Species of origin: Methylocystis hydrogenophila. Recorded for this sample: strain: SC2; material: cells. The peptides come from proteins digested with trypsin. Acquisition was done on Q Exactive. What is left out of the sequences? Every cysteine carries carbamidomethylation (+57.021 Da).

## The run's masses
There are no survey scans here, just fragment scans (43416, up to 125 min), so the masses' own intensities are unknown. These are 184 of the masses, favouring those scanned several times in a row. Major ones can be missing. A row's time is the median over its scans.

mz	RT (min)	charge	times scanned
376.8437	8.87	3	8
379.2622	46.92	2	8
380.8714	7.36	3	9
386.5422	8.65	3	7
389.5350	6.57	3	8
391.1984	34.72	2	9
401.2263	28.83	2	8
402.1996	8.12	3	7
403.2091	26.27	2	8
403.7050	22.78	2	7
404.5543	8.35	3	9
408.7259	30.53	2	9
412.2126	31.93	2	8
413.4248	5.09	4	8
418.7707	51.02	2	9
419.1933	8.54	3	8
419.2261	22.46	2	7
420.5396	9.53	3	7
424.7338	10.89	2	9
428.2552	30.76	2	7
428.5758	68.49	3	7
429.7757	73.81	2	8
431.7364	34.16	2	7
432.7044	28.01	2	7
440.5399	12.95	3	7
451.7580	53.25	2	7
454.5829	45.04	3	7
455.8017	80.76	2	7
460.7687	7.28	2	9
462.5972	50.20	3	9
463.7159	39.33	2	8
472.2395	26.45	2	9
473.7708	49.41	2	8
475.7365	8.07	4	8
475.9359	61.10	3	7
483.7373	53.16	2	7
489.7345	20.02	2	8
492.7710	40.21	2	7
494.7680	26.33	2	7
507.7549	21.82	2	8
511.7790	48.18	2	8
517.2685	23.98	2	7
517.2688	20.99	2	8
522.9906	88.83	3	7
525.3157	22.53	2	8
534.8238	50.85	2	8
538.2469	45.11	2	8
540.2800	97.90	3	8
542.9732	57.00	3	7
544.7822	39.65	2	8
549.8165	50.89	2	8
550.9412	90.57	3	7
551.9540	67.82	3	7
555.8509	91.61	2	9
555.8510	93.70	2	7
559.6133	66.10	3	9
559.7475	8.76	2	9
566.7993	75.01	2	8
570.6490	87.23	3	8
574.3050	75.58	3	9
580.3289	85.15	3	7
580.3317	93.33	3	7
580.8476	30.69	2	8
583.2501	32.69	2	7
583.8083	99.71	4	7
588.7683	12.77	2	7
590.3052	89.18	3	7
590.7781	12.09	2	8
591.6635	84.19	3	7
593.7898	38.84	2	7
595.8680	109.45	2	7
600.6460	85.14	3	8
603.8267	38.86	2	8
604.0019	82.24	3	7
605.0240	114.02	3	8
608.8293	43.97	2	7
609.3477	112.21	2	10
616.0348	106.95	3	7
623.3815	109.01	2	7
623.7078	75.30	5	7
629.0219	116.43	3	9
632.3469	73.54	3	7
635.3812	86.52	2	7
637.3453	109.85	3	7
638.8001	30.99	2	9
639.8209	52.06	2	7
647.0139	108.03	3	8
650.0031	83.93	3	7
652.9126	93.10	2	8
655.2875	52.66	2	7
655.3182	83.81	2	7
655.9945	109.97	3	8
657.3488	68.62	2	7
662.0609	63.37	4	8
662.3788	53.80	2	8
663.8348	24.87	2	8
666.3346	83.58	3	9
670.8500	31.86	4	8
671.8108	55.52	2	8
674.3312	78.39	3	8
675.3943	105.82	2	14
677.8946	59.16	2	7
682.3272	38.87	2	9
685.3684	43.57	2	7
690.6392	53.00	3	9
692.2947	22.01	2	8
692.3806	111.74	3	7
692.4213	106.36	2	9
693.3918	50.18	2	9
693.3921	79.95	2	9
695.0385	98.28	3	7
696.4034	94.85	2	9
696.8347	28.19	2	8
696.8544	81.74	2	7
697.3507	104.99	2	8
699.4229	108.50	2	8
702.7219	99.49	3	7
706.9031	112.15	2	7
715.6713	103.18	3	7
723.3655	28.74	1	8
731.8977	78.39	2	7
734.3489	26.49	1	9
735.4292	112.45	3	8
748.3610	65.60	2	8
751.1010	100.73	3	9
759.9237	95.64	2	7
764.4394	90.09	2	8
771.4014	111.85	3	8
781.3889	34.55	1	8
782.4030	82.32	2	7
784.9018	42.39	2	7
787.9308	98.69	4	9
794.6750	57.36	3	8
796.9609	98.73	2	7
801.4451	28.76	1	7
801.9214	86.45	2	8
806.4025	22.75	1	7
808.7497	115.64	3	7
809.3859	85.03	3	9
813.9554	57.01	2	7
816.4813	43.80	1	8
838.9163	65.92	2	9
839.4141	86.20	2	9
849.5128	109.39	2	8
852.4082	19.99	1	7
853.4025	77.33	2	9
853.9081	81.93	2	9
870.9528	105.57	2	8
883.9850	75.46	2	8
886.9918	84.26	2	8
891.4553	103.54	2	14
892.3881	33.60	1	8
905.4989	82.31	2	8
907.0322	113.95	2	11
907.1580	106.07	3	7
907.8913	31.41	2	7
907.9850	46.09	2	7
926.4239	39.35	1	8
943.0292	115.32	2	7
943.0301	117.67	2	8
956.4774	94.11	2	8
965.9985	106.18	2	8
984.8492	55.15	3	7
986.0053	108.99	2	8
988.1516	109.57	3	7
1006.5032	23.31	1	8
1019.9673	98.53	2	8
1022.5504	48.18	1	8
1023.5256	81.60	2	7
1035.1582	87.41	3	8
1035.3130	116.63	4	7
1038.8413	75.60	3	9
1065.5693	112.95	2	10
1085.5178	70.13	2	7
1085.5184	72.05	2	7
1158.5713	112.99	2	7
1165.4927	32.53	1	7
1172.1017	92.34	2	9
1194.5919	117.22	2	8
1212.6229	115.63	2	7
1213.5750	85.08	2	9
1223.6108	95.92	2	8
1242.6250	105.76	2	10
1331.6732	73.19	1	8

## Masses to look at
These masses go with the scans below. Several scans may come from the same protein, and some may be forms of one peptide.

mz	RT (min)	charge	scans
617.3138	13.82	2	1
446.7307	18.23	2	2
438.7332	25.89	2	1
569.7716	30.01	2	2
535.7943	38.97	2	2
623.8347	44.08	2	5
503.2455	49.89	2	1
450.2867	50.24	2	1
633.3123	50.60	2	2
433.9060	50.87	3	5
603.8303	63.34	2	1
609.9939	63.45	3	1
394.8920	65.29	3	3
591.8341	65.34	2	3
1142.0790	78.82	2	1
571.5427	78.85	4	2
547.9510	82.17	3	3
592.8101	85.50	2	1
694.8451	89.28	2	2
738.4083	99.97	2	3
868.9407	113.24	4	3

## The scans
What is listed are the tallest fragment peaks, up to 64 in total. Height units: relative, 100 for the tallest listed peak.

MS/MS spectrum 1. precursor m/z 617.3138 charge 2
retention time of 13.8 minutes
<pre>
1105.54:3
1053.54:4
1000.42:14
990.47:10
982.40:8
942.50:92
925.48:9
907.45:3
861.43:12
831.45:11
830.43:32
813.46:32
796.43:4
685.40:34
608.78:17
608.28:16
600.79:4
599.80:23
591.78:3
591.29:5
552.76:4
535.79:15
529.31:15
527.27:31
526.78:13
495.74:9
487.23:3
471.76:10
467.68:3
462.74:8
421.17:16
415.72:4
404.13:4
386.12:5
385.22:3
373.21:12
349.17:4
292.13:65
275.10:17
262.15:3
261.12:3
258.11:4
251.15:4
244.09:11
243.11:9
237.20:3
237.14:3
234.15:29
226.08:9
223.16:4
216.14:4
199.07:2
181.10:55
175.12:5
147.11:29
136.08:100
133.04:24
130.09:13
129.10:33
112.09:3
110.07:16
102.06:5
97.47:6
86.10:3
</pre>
First choice: YQEQGVRPEK
Probability: 99%
Source protein: Homoserine O-acetyltransferase (metXA, A0ABX6EHN5, Methylocystis rosea)
Peaks accounted for: 147.11 [y1], 373.21 [y3], 529.31 [y4], 685.40 [y6], 813.46 [y7], 942.50 [y8], 471.76 [y8^2], 535.79 [y9^2], 292.13 [b2], 421.17 [b3], 129.10 [y1-H2O], 130.09 [y1-NH3], 796.43 [y7-NH3], 925.48 [y8-NH3], 526.78 [y9-H2O^2], 527.27 [y9-NH3^2], 275.10 [b2-NH3], 258.11 [internal-QE], 102.06 [Imm-E], 112.09 [Imm-R-NH3], 136.08 [Imm-Y]

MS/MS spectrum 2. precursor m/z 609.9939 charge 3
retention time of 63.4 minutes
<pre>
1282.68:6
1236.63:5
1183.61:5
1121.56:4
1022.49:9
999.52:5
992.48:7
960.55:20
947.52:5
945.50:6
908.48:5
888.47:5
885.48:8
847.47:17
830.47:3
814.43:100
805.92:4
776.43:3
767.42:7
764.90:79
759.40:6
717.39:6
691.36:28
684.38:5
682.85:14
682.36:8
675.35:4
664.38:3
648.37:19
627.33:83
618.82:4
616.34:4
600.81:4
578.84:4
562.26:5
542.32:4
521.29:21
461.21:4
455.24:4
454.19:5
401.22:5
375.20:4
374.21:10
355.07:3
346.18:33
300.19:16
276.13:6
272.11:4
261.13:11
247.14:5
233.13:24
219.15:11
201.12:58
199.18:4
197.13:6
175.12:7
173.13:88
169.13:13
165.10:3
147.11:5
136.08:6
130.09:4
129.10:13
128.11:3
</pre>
First choice: TVVFQPDRPLLTDGGGR
Probability: 99%
Source protein: Homoserine O-acetyltransferase (metXA, A0ABX6EHN5, Methylocystis rosea)
Peaks accounted for: 175.12 [y1], 346.18 [y4], 461.21 [y5], 562.26 [y6], 675.35 [y7], 885.48 [y9], 521.29 [y10^2], 627.33 [y12^2], 691.36 [y13^2], 764.90 [y14^2], 814.43 [y15^2], 201.12 [b2], 300.19 [b3], 1236.63 [y12-NH3], 618.82 [y12-NH3^2], 682.36 [y13-H2O^2], 682.85 [y13-NH3^2], 805.92 [y15-NH3^2], 173.13 [a2], 219.15 [internal-VF-CO], 247.14 [internal-VF], 276.13 [internal-FQ], 375.20 [internal-VFQ]
Likely co-fragmented peptide: M(+15.99)ILAQPFGVTK, charge 2, m/z 610.84; its peaks: 147.11 [y1], 261.13 [b2], 374.21 [b3], 648.37 [y6], 776.43 [y7], 847.47 [y8], 960.55 [y9]

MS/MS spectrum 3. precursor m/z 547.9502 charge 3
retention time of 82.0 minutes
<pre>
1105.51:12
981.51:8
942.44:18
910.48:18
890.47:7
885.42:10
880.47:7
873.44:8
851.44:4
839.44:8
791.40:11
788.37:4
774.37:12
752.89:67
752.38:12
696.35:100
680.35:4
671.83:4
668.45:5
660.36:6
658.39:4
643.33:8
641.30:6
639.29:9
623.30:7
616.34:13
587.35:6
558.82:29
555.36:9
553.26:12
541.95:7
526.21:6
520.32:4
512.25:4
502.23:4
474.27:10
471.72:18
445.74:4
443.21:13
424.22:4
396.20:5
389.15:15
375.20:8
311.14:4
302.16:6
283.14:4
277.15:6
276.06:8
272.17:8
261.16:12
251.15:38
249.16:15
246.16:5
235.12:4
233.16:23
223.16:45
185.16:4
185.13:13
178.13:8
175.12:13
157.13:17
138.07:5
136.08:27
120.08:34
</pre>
First choice: HLCDLLVMMTRPR
Probability: 99%
Source protein: Universal stress protein (F7D13_10070, A0ABX6EIU0, Methylocystis rosea)
Peaks accounted for: 175.12 [y1], 272.17 [y2], 660.36 [y5], 791.40 [y6], 396.20 [y6^2], 890.47 [y7], 445.74 [y7^2], 558.82 [y9^2], 616.34 [y10^2], 696.35 [y11^2], 752.89 [y12^2], 251.15 [b2], 526.21 [b4], 639.29 [b5], 752.38 [b6], 851.44 [b7], 643.33 [y5-NH3], 774.37 [y6-NH3], 873.44 [y7-NH3], 223.16 [a2], 541.95 [prec-H2O^3], 276.06 [internal-CD], 389.15 [internal-LCD], 502.23 [internal-LCDL]
Likely co-fragmented peptide: IAAGFDVFVR, charge 2, m/z 547.80; its peaks: 185.13 [b2], 520.32 [y4], 839.44 [y7], 910.48 [y8], 981.51 [y9]

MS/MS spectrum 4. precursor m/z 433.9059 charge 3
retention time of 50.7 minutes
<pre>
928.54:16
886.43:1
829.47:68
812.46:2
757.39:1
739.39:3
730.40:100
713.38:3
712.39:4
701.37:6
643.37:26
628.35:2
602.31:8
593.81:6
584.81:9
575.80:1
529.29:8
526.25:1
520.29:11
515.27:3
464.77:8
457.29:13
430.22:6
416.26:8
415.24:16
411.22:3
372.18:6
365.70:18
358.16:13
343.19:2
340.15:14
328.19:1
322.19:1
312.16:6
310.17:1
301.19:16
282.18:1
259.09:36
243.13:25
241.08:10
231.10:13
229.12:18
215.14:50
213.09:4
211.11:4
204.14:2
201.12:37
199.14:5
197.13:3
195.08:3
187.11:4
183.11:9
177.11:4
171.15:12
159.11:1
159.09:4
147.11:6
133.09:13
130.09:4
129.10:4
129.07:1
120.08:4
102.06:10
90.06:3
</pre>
First choice: IEEVVSWRPGK
Probability: 99%
Source protein: 4a-hydroxytetrahydrobiopterin dehydratase (EHO51_01960, A0A3G8M384, Methylocystis rosea)
Peaks accounted for: 147.11 [y1], 204.14 [y2], 301.19 [y3], 457.29 [y4], 643.37 [y5], 322.19 [y5^2], 730.40 [y6], 365.70 [y6^2], 829.47 [y7], 415.24 [y7^2], 928.54 [y8], 464.77 [y8^2], 529.29 [y9^2], 593.81 [y10^2], 243.13 [b2], 372.18 [b3], 129.10 [y1-H2O], 130.09 [y1-NH3], 187.11 [y2-NH3], 712.39 [y6-H2O], 713.38 [y6-NH3], 520.29 [y9-H2O^2], 584.81 [y10-H2O^2], 215.14 [a2], 171.15 [internal-VV-CO], 199.14 [internal-VV], 201.12 [internal-EV-CO], 211.11 [internal-EV-H2O], 229.12 [internal-EV], 231.10 [internal-EE-CO], 241.08 [internal-EE-H2O], 259.09 [internal-EE], 310.17 [internal-EVV-H2O], 328.19 [internal-EVV], 340.15 [internal-EEV-H2O], 343.19 [internal-WR], 358.16 [internal-EEV], 430.22 [internal-SWR], 102.06 [Imm-E], 159.09 [Imm-W]

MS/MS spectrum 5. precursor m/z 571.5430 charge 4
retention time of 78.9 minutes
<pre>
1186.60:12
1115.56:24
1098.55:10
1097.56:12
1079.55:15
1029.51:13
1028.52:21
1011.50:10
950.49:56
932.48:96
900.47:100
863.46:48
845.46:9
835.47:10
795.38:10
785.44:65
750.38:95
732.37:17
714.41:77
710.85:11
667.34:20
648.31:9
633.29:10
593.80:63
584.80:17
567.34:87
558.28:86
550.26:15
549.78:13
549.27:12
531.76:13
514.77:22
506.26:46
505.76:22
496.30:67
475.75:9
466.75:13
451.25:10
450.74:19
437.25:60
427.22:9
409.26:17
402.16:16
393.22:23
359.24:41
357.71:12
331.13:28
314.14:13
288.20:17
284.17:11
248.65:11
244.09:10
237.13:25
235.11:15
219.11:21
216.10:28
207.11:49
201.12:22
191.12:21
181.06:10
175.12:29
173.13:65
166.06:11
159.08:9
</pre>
First choice: SIVHPTDLSFASQDAFAHALR
Probability: 99%
Source protein: Universal stress protein (F7D13_10070, A0ABX6EIU0, Methylocystis rosea)
Peaks accounted for: 175.12 [y1], 288.20 [y2], 359.24 [y3], 496.30 [y4], 248.65 [y4^2], 567.34 [y5], 284.17 [y5^2], 714.41 [y6], 357.71 [y6^2], 785.44 [y7], 393.22 [y7^2], 900.47 [y8], 450.74 [y8^2], 1028.52 [y9], 514.77 [y9^2], 1115.56 [y10], 558.28 [y10^2], 1186.60 [y11], 593.80 [y11^2], 667.34 [y12^2], 710.85 [y13^2], 201.12 [b2], 437.25 [b4], 750.38 [b7], 863.46 [b8], 950.49 [b9], 475.75 [b9^2], 1097.56 [b10], 584.80 [b11^2], 1011.50 [y9-NH3], 505.76 [y9-H2O^2], 506.26 [y9-NH3^2], 549.78 [y10-NH3^2], 732.37 [b7-H2O], 932.48 [b9-H2O], 466.75 [b9-H2O^2], 1079.55 [b10-H2O], 173.13 [a2], 409.26 [a4], 835.47 [a8], 159.08 [internal-AS], 191.12 [internal-FA-CO], 207.11 [internal-SF-CO], 216.10 [internal-SQ], 219.11 [internal-FA], 235.11 [internal-SF], 237.13 [internal-VH], 244.09 [internal-QD], 314.14 [internal-PTD], 331.13 [internal-SQD], 402.16 [internal-ASQD], 427.22 [internal-PTDL]

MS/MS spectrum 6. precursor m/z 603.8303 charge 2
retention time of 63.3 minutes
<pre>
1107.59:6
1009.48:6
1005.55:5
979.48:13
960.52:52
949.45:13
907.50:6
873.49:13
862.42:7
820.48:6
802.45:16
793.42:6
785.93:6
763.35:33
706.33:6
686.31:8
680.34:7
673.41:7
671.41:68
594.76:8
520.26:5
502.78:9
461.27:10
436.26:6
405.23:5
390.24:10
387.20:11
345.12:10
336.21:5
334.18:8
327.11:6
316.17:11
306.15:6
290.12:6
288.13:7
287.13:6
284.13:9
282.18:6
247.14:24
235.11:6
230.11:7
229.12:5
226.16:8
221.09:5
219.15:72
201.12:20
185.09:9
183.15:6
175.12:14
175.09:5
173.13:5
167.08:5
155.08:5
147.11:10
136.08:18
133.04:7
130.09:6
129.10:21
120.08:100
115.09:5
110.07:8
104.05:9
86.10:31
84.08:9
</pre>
First choice: VFSAMPIATAAK
Probability: 99%
Source protein: Homoserine O-acetyltransferase (metXA, A0ABX6EHN5, Methylocystis rosea)
Peaks accounted for: 147.11 [y1], 390.24 [y4], 461.27 [y5], 671.41 [y7], 336.21 [y7^2], 802.45 [y8], 873.49 [y9], 960.52 [y10], 1107.59 [y11], 247.14 [b2], 334.18 [b3], 129.10 [y1-H2O], 130.09 [y1-NH3], 201.12 [y2-NH3], 316.17 [b3-H2O], 387.20 [b4-H2O], 219.15 [a2], 235.11 [internal-FS], 282.18 [internal-PIA], 288.13 [internal-FSA-H2O], 290.12 [internal-SAM], 306.15 [internal-FSA], 84.08 [Imm-K-NH3], 86.10 [Imm-L/I], 104.05 [Imm-M], 120.08 [Imm-F]

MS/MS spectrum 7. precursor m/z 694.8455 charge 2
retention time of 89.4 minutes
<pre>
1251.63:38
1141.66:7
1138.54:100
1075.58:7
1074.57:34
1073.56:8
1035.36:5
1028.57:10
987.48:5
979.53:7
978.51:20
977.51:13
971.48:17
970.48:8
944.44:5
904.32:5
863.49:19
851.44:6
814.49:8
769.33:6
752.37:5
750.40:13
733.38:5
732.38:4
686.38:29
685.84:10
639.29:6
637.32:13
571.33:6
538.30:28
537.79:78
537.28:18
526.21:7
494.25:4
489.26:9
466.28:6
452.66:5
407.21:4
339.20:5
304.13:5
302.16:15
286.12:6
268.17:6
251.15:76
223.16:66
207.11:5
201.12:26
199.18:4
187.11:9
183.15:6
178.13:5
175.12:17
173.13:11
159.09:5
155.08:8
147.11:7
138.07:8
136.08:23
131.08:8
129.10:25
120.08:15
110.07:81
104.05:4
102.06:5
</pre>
Compared with scan 3, the neutral mass is about 253.15 Da lighter. Shared peaks include scan 3's b2, b4, b5, b6, b7 and y1. Moved by the same mass: scan 3's y5 to 407.21 (y3 here), y7 to 637.32 (y5 here).
First choice: HLCDLLVMMTR
Probability: 99%
Source protein: Universal stress protein (F7D13_10070, A0ABX6EIU0, Methylocystis rosea)
Peaks accounted for: 175.12 [y1], 407.21 [y3], 637.32 [y5], 750.40 [y6], 863.49 [y7], 978.51 [y8], 1138.54 [y9], 1251.63 [y10], 251.15 [b2], 526.21 [b4], 639.29 [b5], 752.37 [b6], 851.44 [b7], 733.38 [y6-NH3], 223.16 [a2], 685.84 [prec-H2O^2], 104.05 [Imm-M], 110.07 [Imm-H]

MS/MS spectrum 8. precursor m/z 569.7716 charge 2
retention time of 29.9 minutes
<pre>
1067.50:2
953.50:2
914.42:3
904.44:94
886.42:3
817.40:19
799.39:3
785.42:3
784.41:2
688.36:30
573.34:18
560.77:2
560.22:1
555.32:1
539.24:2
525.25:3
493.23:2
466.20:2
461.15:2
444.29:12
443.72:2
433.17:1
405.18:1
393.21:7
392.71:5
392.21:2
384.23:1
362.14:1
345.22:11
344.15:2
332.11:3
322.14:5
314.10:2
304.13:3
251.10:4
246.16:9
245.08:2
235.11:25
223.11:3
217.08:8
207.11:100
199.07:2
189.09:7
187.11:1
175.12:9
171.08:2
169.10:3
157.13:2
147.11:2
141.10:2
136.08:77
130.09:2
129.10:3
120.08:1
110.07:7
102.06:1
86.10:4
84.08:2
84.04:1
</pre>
First choice: unknown

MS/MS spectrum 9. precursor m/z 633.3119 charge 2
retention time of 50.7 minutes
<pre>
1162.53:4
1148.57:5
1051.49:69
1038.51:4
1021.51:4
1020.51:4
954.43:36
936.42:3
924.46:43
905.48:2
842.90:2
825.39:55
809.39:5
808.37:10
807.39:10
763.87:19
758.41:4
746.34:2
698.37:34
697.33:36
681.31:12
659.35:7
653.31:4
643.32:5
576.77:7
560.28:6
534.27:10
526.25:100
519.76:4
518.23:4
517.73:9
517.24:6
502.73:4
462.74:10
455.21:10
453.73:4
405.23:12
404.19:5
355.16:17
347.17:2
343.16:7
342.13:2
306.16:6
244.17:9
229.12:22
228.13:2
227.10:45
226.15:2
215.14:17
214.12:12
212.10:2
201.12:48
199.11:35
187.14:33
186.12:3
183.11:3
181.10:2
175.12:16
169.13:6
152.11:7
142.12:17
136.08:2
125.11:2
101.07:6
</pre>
First choice: no reliable match

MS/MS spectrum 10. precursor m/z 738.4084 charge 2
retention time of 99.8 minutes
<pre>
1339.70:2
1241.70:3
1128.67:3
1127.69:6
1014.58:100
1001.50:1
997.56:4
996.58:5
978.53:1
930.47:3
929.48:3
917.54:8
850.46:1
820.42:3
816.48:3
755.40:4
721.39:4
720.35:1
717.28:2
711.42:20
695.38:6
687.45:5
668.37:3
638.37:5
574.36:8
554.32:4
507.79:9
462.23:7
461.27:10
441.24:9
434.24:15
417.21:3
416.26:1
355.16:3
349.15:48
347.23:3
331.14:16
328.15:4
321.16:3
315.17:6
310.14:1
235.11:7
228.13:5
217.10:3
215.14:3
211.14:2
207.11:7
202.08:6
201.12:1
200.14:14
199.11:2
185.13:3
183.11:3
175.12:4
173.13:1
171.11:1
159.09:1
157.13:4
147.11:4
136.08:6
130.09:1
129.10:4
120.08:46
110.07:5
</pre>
First choice: unidentified

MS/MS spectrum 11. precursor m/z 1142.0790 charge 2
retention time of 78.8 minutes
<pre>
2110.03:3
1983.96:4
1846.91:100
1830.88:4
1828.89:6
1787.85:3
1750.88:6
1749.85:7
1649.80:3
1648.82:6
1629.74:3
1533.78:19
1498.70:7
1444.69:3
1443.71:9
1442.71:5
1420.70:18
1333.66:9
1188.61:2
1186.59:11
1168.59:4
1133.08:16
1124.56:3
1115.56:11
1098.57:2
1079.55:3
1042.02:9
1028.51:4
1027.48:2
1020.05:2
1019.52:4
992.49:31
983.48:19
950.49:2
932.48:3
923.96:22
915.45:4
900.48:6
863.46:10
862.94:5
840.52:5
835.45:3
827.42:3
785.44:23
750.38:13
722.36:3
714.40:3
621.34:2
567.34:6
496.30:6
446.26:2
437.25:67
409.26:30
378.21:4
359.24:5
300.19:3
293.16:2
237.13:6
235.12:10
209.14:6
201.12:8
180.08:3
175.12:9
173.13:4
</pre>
The same neutral mass as scan 5, in a different charge state and at about the same time. The peaks in common include that scan's y4, y5, y6, y7, y8, y9, y10 and y11.
First choice: SIVHPTDLSFASQDAFAHALR
Probability: 99%
Source protein: Universal stress protein (F7D13_10070, A0ABX6EIU0, Methylocystis rosea)
Peaks accounted for: 175.12 [y1], 359.24 [y3], 496.30 [y4], 567.34 [y5], 714.40 [y6], 785.44 [y7], 900.48 [y8], 1028.51 [y9], 1115.56 [y10], 1186.59 [y11], 1333.66 [y12], 1420.70 [y13], 1533.78 [y14], 1648.82 [y15], 1749.85 [y16], 1846.91 [y17], 923.96 [y17^2], 1983.96 [y18], 992.49 [y18^2], 1042.02 [y19^2], 1098.57 [y20^2], 201.12 [b2], 300.19 [b3], 437.25 [b4], 750.38 [b7], 863.46 [b8], 950.49 [b9], 1168.59 [b11], 1498.70 [b14], 1787.85 [b17], 1828.89 [y17-H2O], 915.45 [y17-NH3^2], 983.48 [y18-H2O^2], 932.48 [b9-H2O], 1079.55 [b10-H2O], 173.13 [a2], 409.26 [a4], 1133.08 [prec-H2O^2], 209.14 [internal-VH-CO], 235.12 [internal-HP], 237.13 [internal-VH]

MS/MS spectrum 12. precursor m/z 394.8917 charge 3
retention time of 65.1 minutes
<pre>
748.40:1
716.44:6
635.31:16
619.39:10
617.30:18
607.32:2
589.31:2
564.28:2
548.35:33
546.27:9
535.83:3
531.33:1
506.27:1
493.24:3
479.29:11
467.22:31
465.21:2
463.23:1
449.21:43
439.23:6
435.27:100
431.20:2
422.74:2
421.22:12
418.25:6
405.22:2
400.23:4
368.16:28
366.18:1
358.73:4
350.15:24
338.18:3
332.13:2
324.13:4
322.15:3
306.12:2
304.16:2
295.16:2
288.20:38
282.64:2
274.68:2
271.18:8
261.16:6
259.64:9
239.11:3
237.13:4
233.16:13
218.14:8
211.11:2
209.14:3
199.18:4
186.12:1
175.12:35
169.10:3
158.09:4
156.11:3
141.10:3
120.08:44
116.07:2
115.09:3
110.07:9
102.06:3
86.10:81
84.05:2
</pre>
First choice: ETHVPALFLR
Probability: 99%
Source protein: Universal stress protein (F7D13_10070, A0ABX6EIU0, Methylocystis rosea)
Peaks accounted for: 175.12 [y1], 288.20 [y2], 435.27 [y3], 218.14 [y3^2], 548.35 [y4], 274.68 [y4^2], 619.39 [y5], 716.44 [y6], 358.73 [y6^2], 368.16 [b3], 467.22 [b4], 564.28 [b5], 282.64 [b5^2], 635.31 [b6], 748.40 [b7], 158.09 [y1-NH3], 271.18 [y2-NH3], 418.25 [y3-NH3], 531.33 [y4-NH3], 350.15 [b3-H2O], 449.21 [b4-H2O], 546.27 [b5-H2O], 617.30 [b6-H2O], 439.23 [b8-H2O^2], 102.06 [a1], 607.32 [a6], 141.10 [internal-PA-CO], 169.10 [internal-PA], 209.14 [internal-HV-CO], 233.16 [internal-LF-CO], 237.13 [internal-HV], 239.11 [internal-TH], 261.16 [internal-LF], 338.18 [internal-THV], 405.22 [internal-HVPA], 84.05 [Imm-E-H2O], 86.10 [Imm-L/I], 110.07 [Imm-H], 120.08 [Imm-F]

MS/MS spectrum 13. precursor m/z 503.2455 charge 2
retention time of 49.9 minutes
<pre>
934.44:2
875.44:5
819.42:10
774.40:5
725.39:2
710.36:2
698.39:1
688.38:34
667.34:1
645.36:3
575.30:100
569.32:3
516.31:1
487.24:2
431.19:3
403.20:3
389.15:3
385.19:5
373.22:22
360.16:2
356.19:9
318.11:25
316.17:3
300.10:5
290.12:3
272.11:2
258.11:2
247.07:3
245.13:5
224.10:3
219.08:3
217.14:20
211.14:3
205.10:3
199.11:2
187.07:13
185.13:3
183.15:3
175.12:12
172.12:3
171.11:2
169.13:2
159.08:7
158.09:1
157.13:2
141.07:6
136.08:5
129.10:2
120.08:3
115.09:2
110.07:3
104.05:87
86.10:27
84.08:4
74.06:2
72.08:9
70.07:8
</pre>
First choice: ADMIAMPTR
Probability: 99%
Source protein: Universal stress protein (F7D13_10070, A0ABX6EIU0, Methylocystis rosea)
Peaks accounted for: 175.12 [y1], 373.22 [y3], 575.30 [y5], 688.38 [y6], 819.42 [y7], 934.44 [y8], 187.07 [b2], 318.11 [b3], 431.19 [b4], 158.09 [y1-NH3], 356.19 [y3-NH3], 487.24 [y4-NH3], 300.10 [b3-H2O], 159.08 [a2], 290.12 [a3], 157.13 [internal-IA-CO], 171.11 [internal-PT-CO], 185.13 [internal-IA], 199.11 [internal-PT], 217.14 [internal-MI-CO], 219.08 [internal-DM-CO], 245.13 [internal-MI], 247.07 [internal-DM], 316.17 [internal-MIA], 360.16 [internal-DMI], 70.07 [Imm-P], 74.06 [Imm-T], 86.10 [Imm-L/I], 104.05 [Imm-M]

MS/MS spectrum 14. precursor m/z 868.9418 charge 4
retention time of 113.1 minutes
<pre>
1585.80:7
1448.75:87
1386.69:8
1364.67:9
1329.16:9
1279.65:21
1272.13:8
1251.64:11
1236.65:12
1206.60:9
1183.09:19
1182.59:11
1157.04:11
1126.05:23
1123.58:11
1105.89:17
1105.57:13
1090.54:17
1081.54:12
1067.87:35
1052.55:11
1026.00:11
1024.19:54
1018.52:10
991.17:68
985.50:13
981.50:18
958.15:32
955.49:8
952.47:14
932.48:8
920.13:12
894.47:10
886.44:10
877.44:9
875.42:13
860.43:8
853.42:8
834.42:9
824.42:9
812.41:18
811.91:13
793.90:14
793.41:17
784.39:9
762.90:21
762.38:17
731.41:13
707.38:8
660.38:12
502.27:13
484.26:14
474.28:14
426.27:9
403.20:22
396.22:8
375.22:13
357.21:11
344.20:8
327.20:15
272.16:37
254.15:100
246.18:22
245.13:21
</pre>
First choice: GTLMVVNTVGHLAEAAWHHPDIAASYAWVEVK
Probability: 99%
Source protein: 4a-hydroxytetrahydrobiopterin dehydratase (EHO51_01960, A0A3G8M384, Methylocystis rosea)
Peaks accounted for: 246.18 [y2], 375.22 [y3], 474.28 [y4], 660.38 [y5], 731.41 [y6], 894.47 [y7], 981.50 [y8], 1052.55 [y9], 1123.58 [y10], 1236.65 [y11], 1448.75 [y13], 1585.80 [y14], 793.41 [y14^2], 1026.00 [y18^2], 1090.54 [y19^2], 1126.05 [y20^2], 1182.59 [y21^2], 834.42 [y22^3], 1279.65 [y23^2], 853.42 [y23^3], 1329.16 [y24^2], 886.44 [y24^3], 920.13 [y25^3], 958.15 [y26^3], 991.17 [y27^3], 1024.19 [y28^3], 1067.87 [y29^3], 1105.57 [y30^3], 272.16 [b3], 403.20 [b4], 502.27 [b5], 860.43 [b25^3], 357.21 [y3-H2O], 877.44 [y7-NH3], 784.39 [y14-H2O^2], 1081.54 [y19-H2O^2], 254.15 [b3-H2O], 484.26 [b5-H2O], 955.49 [b10-NH3], 245.13 [internal-LM], 344.20 [internal-LMV], 1183.09 [y21^2 isotope]

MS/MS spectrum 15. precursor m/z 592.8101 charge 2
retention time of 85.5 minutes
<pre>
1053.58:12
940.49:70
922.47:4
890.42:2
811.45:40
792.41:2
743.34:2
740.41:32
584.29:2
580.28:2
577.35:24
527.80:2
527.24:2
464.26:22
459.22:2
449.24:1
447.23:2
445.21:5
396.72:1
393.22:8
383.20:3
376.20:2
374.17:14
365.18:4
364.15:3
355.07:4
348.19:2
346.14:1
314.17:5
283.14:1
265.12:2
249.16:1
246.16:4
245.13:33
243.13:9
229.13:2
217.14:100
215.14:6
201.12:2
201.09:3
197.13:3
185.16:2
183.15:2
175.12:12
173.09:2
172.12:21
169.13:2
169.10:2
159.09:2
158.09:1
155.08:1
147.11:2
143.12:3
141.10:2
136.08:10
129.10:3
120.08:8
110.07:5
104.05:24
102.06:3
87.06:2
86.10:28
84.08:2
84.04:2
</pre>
First choice: no confident match

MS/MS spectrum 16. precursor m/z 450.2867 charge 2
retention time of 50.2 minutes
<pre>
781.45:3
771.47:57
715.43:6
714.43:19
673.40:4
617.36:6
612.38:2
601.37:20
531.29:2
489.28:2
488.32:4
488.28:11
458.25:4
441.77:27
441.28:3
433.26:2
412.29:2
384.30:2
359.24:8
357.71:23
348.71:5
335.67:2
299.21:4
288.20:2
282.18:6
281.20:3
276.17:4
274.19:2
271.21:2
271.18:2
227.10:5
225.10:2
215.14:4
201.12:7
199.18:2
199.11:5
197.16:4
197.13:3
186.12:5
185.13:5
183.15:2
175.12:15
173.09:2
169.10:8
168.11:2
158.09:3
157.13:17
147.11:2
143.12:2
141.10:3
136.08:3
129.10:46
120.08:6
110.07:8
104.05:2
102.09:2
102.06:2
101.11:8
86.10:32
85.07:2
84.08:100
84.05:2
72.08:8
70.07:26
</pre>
First choice: KGLLEALR
Probability: 99%
Source protein: Universal stress protein (F7D13_10070, A0ABX6EIU0, Methylocystis rosea)
Peaks accounted for: 175.12 [y1], 288.20 [y2], 359.24 [y3], 488.28 [y4], 601.37 [y5], 771.47 [y7], 186.12 [b2], 299.21 [b3], 412.29 [b4], 612.38 [b6], 158.09 [y1-NH3], 271.18 [y2-NH3], 168.11 [b2-H2O], 169.10 [b2-NH3], 281.20 [b3-H2O], 282.18 [b3-NH3], 101.11 [a1], 271.21 [a3], 384.30 [a4], 441.28 [prec-H2O^2], 441.77 [prec-NH3^2], 84.05 [Imm-E-H2O], 84.08 [Imm-K-NH3], 86.10 [Imm-L/I], 102.06 [Imm-E]

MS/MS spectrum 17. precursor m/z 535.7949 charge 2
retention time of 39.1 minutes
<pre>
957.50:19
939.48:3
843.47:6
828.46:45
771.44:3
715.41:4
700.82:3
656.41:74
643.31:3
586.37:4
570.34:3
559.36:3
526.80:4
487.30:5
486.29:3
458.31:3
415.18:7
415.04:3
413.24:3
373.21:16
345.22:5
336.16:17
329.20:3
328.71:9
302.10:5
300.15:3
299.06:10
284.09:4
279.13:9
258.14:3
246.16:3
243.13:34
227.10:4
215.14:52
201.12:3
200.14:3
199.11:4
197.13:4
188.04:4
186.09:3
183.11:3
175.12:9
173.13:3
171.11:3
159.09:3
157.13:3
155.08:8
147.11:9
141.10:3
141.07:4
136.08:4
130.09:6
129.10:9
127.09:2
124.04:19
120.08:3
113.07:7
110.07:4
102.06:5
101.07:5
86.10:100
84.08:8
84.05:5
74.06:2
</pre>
First choice: IEGDPTIVAR
Probability: 99%
Source protein: histidine kinase (F7D13_00845, A0ABX6EDC4, Methylocystis rosea)
Peaks accounted for: 175.12 [y1], 246.16 [y2], 345.22 [y3], 458.31 [y4], 559.36 [y5], 656.41 [y6], 328.71 [y6^2], 771.44 [y7], 828.46 [y8], 957.50 [y9], 243.13 [b2], 300.15 [b3], 415.18 [b4], 939.48 [y9-H2O], 215.14 [a2], 171.11 [internal-VA], 199.11 [internal-PT], 284.09 [internal-EGD-H2O], 302.10 [internal-EGD], 74.06 [Imm-T], 84.05 [Imm-E-H2O], 86.10 [Imm-L/I], 102.06 [Imm-E]

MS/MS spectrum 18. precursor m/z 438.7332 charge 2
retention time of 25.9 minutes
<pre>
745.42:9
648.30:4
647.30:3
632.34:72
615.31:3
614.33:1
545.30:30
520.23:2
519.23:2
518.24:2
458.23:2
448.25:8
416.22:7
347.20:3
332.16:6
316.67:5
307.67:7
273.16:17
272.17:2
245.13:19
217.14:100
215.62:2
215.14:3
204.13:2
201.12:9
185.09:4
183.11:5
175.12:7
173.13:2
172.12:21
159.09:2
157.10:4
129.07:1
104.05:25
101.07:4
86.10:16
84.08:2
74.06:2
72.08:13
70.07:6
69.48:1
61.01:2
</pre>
First choice: MISPTATR
Probability: 99%
Source protein: Universal stress protein (F7D13_10070, A0ABX6EIU0, Methylocystis rosea)
Peaks accounted for: 175.12 [y1], 347.20 [y3], 448.25 [y4], 545.30 [y5], 273.16 [y5^2], 632.34 [y6], 316.67 [y6^2], 745.42 [y7], 245.13 [b2], 332.16 [b3], 215.62 [y4-H2O^2], 614.33 [y6-H2O], 615.31 [y6-NH3], 307.67 [y6-H2O^2], 217.14 [a2], 157.10 [internal-SP-CO], 173.13 [internal-IS-CO], 183.11 [internal-IS-H2O], 185.09 [internal-SP], 201.12 [internal-IS], 70.07 [Imm-P], 74.06 [Imm-T], 86.10 [Imm-L/I], 104.05 [Imm-M]

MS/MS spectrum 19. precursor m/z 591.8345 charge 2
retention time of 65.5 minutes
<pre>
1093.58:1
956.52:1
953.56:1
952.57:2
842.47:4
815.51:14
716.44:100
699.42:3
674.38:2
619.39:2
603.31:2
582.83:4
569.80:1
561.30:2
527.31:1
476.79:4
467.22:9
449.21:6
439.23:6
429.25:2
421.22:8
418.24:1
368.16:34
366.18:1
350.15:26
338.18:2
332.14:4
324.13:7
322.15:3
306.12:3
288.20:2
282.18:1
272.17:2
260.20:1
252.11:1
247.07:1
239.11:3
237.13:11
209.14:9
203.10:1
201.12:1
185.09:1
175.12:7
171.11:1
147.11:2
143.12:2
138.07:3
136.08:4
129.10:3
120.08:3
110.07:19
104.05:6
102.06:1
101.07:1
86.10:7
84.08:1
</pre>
The same neutral mass as scan 12, at another charge and at about the same time. Shared peaks include scan 12's b3, b4, y1, y2, y5 and y6.
First choice: ETHVPALFLR
Probability: 99%
Source protein: Universal stress protein (F7D13_10070, A0ABX6EIU0, Methylocystis rosea)
Peaks accounted for: 175.12 [y1], 288.20 [y2], 619.39 [y5], 716.44 [y6], 815.51 [y7], 952.57 [y8], 476.79 [y8^2], 527.31 [y9^2], 368.16 [b3], 467.22 [b4], 418.24 [y3-NH3], 699.42 [y6-NH3], 350.15 [b3-H2O], 449.21 [b4-H2O], 439.23 [b8-H2O^2], 102.06 [a1], 203.10 [a2], 582.83 [prec-H2O^2], 209.14 [internal-HV-CO], 237.13 [internal-HV], 239.11 [internal-TH], 282.18 [internal-PAL], 338.18 [internal-THV], 429.25 [internal-PALF], 86.10 [Imm-L/I], 110.07 [Imm-H], 120.08 [Imm-F]

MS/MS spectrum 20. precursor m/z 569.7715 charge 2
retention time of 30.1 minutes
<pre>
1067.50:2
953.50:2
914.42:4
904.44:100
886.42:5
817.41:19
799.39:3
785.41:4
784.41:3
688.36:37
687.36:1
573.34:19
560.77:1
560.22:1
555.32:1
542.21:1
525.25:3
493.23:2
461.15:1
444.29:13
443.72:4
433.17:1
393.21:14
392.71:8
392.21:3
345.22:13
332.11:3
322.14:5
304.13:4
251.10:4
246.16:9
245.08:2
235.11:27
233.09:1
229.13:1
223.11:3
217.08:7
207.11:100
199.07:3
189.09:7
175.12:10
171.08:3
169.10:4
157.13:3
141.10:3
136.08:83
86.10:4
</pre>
First choice: unknown

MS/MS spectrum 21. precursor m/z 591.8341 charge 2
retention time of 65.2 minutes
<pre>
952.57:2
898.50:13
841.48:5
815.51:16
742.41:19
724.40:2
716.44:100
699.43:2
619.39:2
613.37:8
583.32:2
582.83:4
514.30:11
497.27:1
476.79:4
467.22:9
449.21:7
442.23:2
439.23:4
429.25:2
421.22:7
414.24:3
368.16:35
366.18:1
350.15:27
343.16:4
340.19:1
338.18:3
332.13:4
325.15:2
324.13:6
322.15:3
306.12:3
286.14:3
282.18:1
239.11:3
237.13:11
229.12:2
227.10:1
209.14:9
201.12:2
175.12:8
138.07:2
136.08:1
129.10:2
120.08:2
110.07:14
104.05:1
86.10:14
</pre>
Same neutral mass as scan 12, at another charge and at about the same time. The peaks in common include scan 12's b3, b4, y1, y5 and y6.
First choice: ETHVPALFLR
Probability: 99%
Source protein: Universal stress protein (F7D13_10070, A0ABX6EIU0, Methylocystis rosea)
Peaks accounted for: 175.12 [y1], 619.39 [y5], 716.44 [y6], 815.51 [y7], 952.57 [y8], 476.79 [y8^2], 368.16 [b3], 467.22 [b4], 350.15 [b3-H2O], 449.21 [b4-H2O], 439.23 [b8-H2O^2], 582.83 [prec-H2O^2], 583.32 [prec-NH3^2], 209.14 [internal-HV-CO], 237.13 [internal-HV], 239.11 [internal-TH], 282.18 [internal-PAL], 338.18 [internal-THV], 429.25 [internal-PALF], 86.10 [Imm-L/I], 110.07 [Imm-H], 120.08 [Imm-F]

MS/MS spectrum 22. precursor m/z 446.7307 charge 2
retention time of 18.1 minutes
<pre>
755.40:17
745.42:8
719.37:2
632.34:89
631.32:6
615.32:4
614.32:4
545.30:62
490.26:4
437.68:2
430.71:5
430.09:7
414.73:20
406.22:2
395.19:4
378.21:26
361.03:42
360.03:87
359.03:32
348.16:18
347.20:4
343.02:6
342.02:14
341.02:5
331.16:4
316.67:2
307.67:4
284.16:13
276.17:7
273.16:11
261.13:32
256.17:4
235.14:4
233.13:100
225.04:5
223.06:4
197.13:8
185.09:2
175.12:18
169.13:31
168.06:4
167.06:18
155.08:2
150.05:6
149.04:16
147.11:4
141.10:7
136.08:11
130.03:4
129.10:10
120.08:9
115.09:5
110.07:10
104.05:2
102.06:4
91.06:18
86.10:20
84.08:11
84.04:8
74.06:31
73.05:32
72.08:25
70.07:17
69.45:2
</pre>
Compared with scan 18, the neutral mass is about 16.00 Da heavier. The peaks in common include that scan's y1, y3, y5, y5^2, y6, y6^2 and y7. Shifted by that mass: that scan's b2 to 261.13, b3 to 348.16.
First choice: M(+15.99)ISPTATR
Probability: 99%
Source protein: Universal stress protein (F7D13_10070, A0ABX6EIU0, Methylocystis rosea)
Peaks accounted for: 175.12 [y1], 276.17 [y2], 347.20 [y3], 545.30 [y5], 273.16 [y5^2], 632.34 [y6], 316.67 [y6^2], 745.42 [y7], 261.13 [b2], 348.16 [b3], 614.32 [y6-H2O], 307.67 [y6-H2O^2], 197.13 [b2-CH4SO], 284.16 [b3-CH4SO], 233.13 [a2], 414.73 [prec-CH4SO^2], 185.09 [internal-SP], 70.07 [Imm-P], 74.06 [Imm-T], 86.10 [Imm-L/I], 104.05 [Imm-M]

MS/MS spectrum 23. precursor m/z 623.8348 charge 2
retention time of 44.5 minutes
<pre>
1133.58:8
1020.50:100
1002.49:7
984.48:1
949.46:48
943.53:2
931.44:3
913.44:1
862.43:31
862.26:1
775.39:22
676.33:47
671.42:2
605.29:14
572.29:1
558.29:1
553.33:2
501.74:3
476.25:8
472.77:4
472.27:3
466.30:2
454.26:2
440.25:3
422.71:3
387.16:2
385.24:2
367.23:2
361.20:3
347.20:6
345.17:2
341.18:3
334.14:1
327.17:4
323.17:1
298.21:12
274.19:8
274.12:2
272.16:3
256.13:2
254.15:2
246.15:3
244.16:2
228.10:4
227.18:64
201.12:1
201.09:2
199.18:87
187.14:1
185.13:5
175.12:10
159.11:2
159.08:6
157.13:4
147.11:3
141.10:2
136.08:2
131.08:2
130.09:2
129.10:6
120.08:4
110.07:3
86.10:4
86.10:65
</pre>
First choice: LLASSVAEETAR
Probability: 99%
Source protein: Universal stress protein (F7D13_10070, A0ABX6EIU0, Methylocystis rosea)
Peaks accounted for: 175.12 [y1], 246.15 [y2], 347.20 [y3], 476.25 [y4], 605.29 [y5], 676.33 [y6], 775.39 [y7], 862.43 [y8], 949.46 [y9], 1020.50 [y10], 1133.58 [y11], 227.18 [b2], 298.21 [b3], 385.24 [b4], 422.71 [y8-H2O^2], 931.44 [y9-H2O], 1002.49 [y10-H2O], 501.74 [y10-H2O^2], 558.29 [y11-H2O^2], 367.23 [b4-H2O], 454.26 [b5-H2O], 553.33 [b6-H2O], 199.18 [a2], 131.08 [internal-AS-CO], 157.13 [internal-LA-CO], 159.08 [internal-AS], 185.13 [internal-LA], 201.09 [internal-AE], 254.15 [internal-LAS-H2O], 272.16 [internal-LAS], 345.17 [internal-ASSV], 86.10 [Imm-L/I]

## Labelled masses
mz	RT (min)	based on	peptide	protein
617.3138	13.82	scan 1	YQEQGVRPEK	metXA
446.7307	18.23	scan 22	M(+15.99)ISPTATR	Universal stress protein (A0ABX6EIU0)
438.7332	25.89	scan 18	MISPTATR	Universal stress protein (A0ABX6EIU0)
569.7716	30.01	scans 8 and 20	unassigned	-
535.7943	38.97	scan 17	IEGDPTIVAR	histidine kinase (A0ABX6EDC4)
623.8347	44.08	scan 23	LLASSVAEETAR	Universal stress protein (A0ABX6EIU0)
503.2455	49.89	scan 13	ADMIAMPTR	Universal stress protein (A0ABX6EIU0)
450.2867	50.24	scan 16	KGLLEALR	Universal stress protein (A0ABX6EIU0)
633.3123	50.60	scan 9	unassigned	-
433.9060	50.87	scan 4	IEEVVSWRPGK	4a-hydroxytetrahydrobiopterin dehydratase (A0A3G8M384)
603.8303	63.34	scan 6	VFSAMPIATAAK	metXA
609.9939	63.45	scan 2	TVVFQPDRPLLTDGGGR	metXA
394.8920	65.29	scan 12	ETHVPALFLR	Universal stress protein (A0ABX6EIU0)
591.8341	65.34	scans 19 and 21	ETHVPALFLR	Universal stress protein (A0ABX6EIU0)
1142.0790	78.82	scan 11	SIVHPTDLSFASQDAFAHALR	Universal stress protein (A0ABX6EIU0)
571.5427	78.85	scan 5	SIVHPTDLSFASQDAFAHALR	Universal stress protein (A0ABX6EIU0)
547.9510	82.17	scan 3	HLCDLLVMMTRPR	Universal stress protein (A0ABX6EIU0)
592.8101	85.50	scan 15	unassigned	-
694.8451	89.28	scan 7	HLCDLLVMMTR	Universal stress protein (A0ABX6EIU0)
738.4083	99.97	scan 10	unassigned	-
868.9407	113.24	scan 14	GTLMVVNTVGHLAEAAWHHPDIAASYAWVEVK	4a-hydroxytetrahydrobiopterin dehydratase (A0A3G8M384)

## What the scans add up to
- Scans 1, 2 and 6: 3 peptides of Homoserine O-acetyltransferase (metXA, A0ABX6EHN5, Methylocystis rosea). These scans cover residues 19-35, 177-188 and 215-224 of its 393 residues.
- Scans 3, 5, 7, 11, 12, 13, 16, 18, 19, 21, 22 and 23: 8 peptides of Universal stress protein (F7D13_10070, A0ABX6EIU0, Methylocystis rosea). These scans cover residues 8-28, 67-74, 106-118, 124-145, 233-241 and 244-251 of its 272 residues.
- Scans 4 and 14: 2 peptides of 4a-hydroxytetrahydrobiopterin dehydratase (EHO51_01960, A0A3G8M384, Methylocystis rosea). These scans cover residues 42-73 and 93-103 of its 125 residues.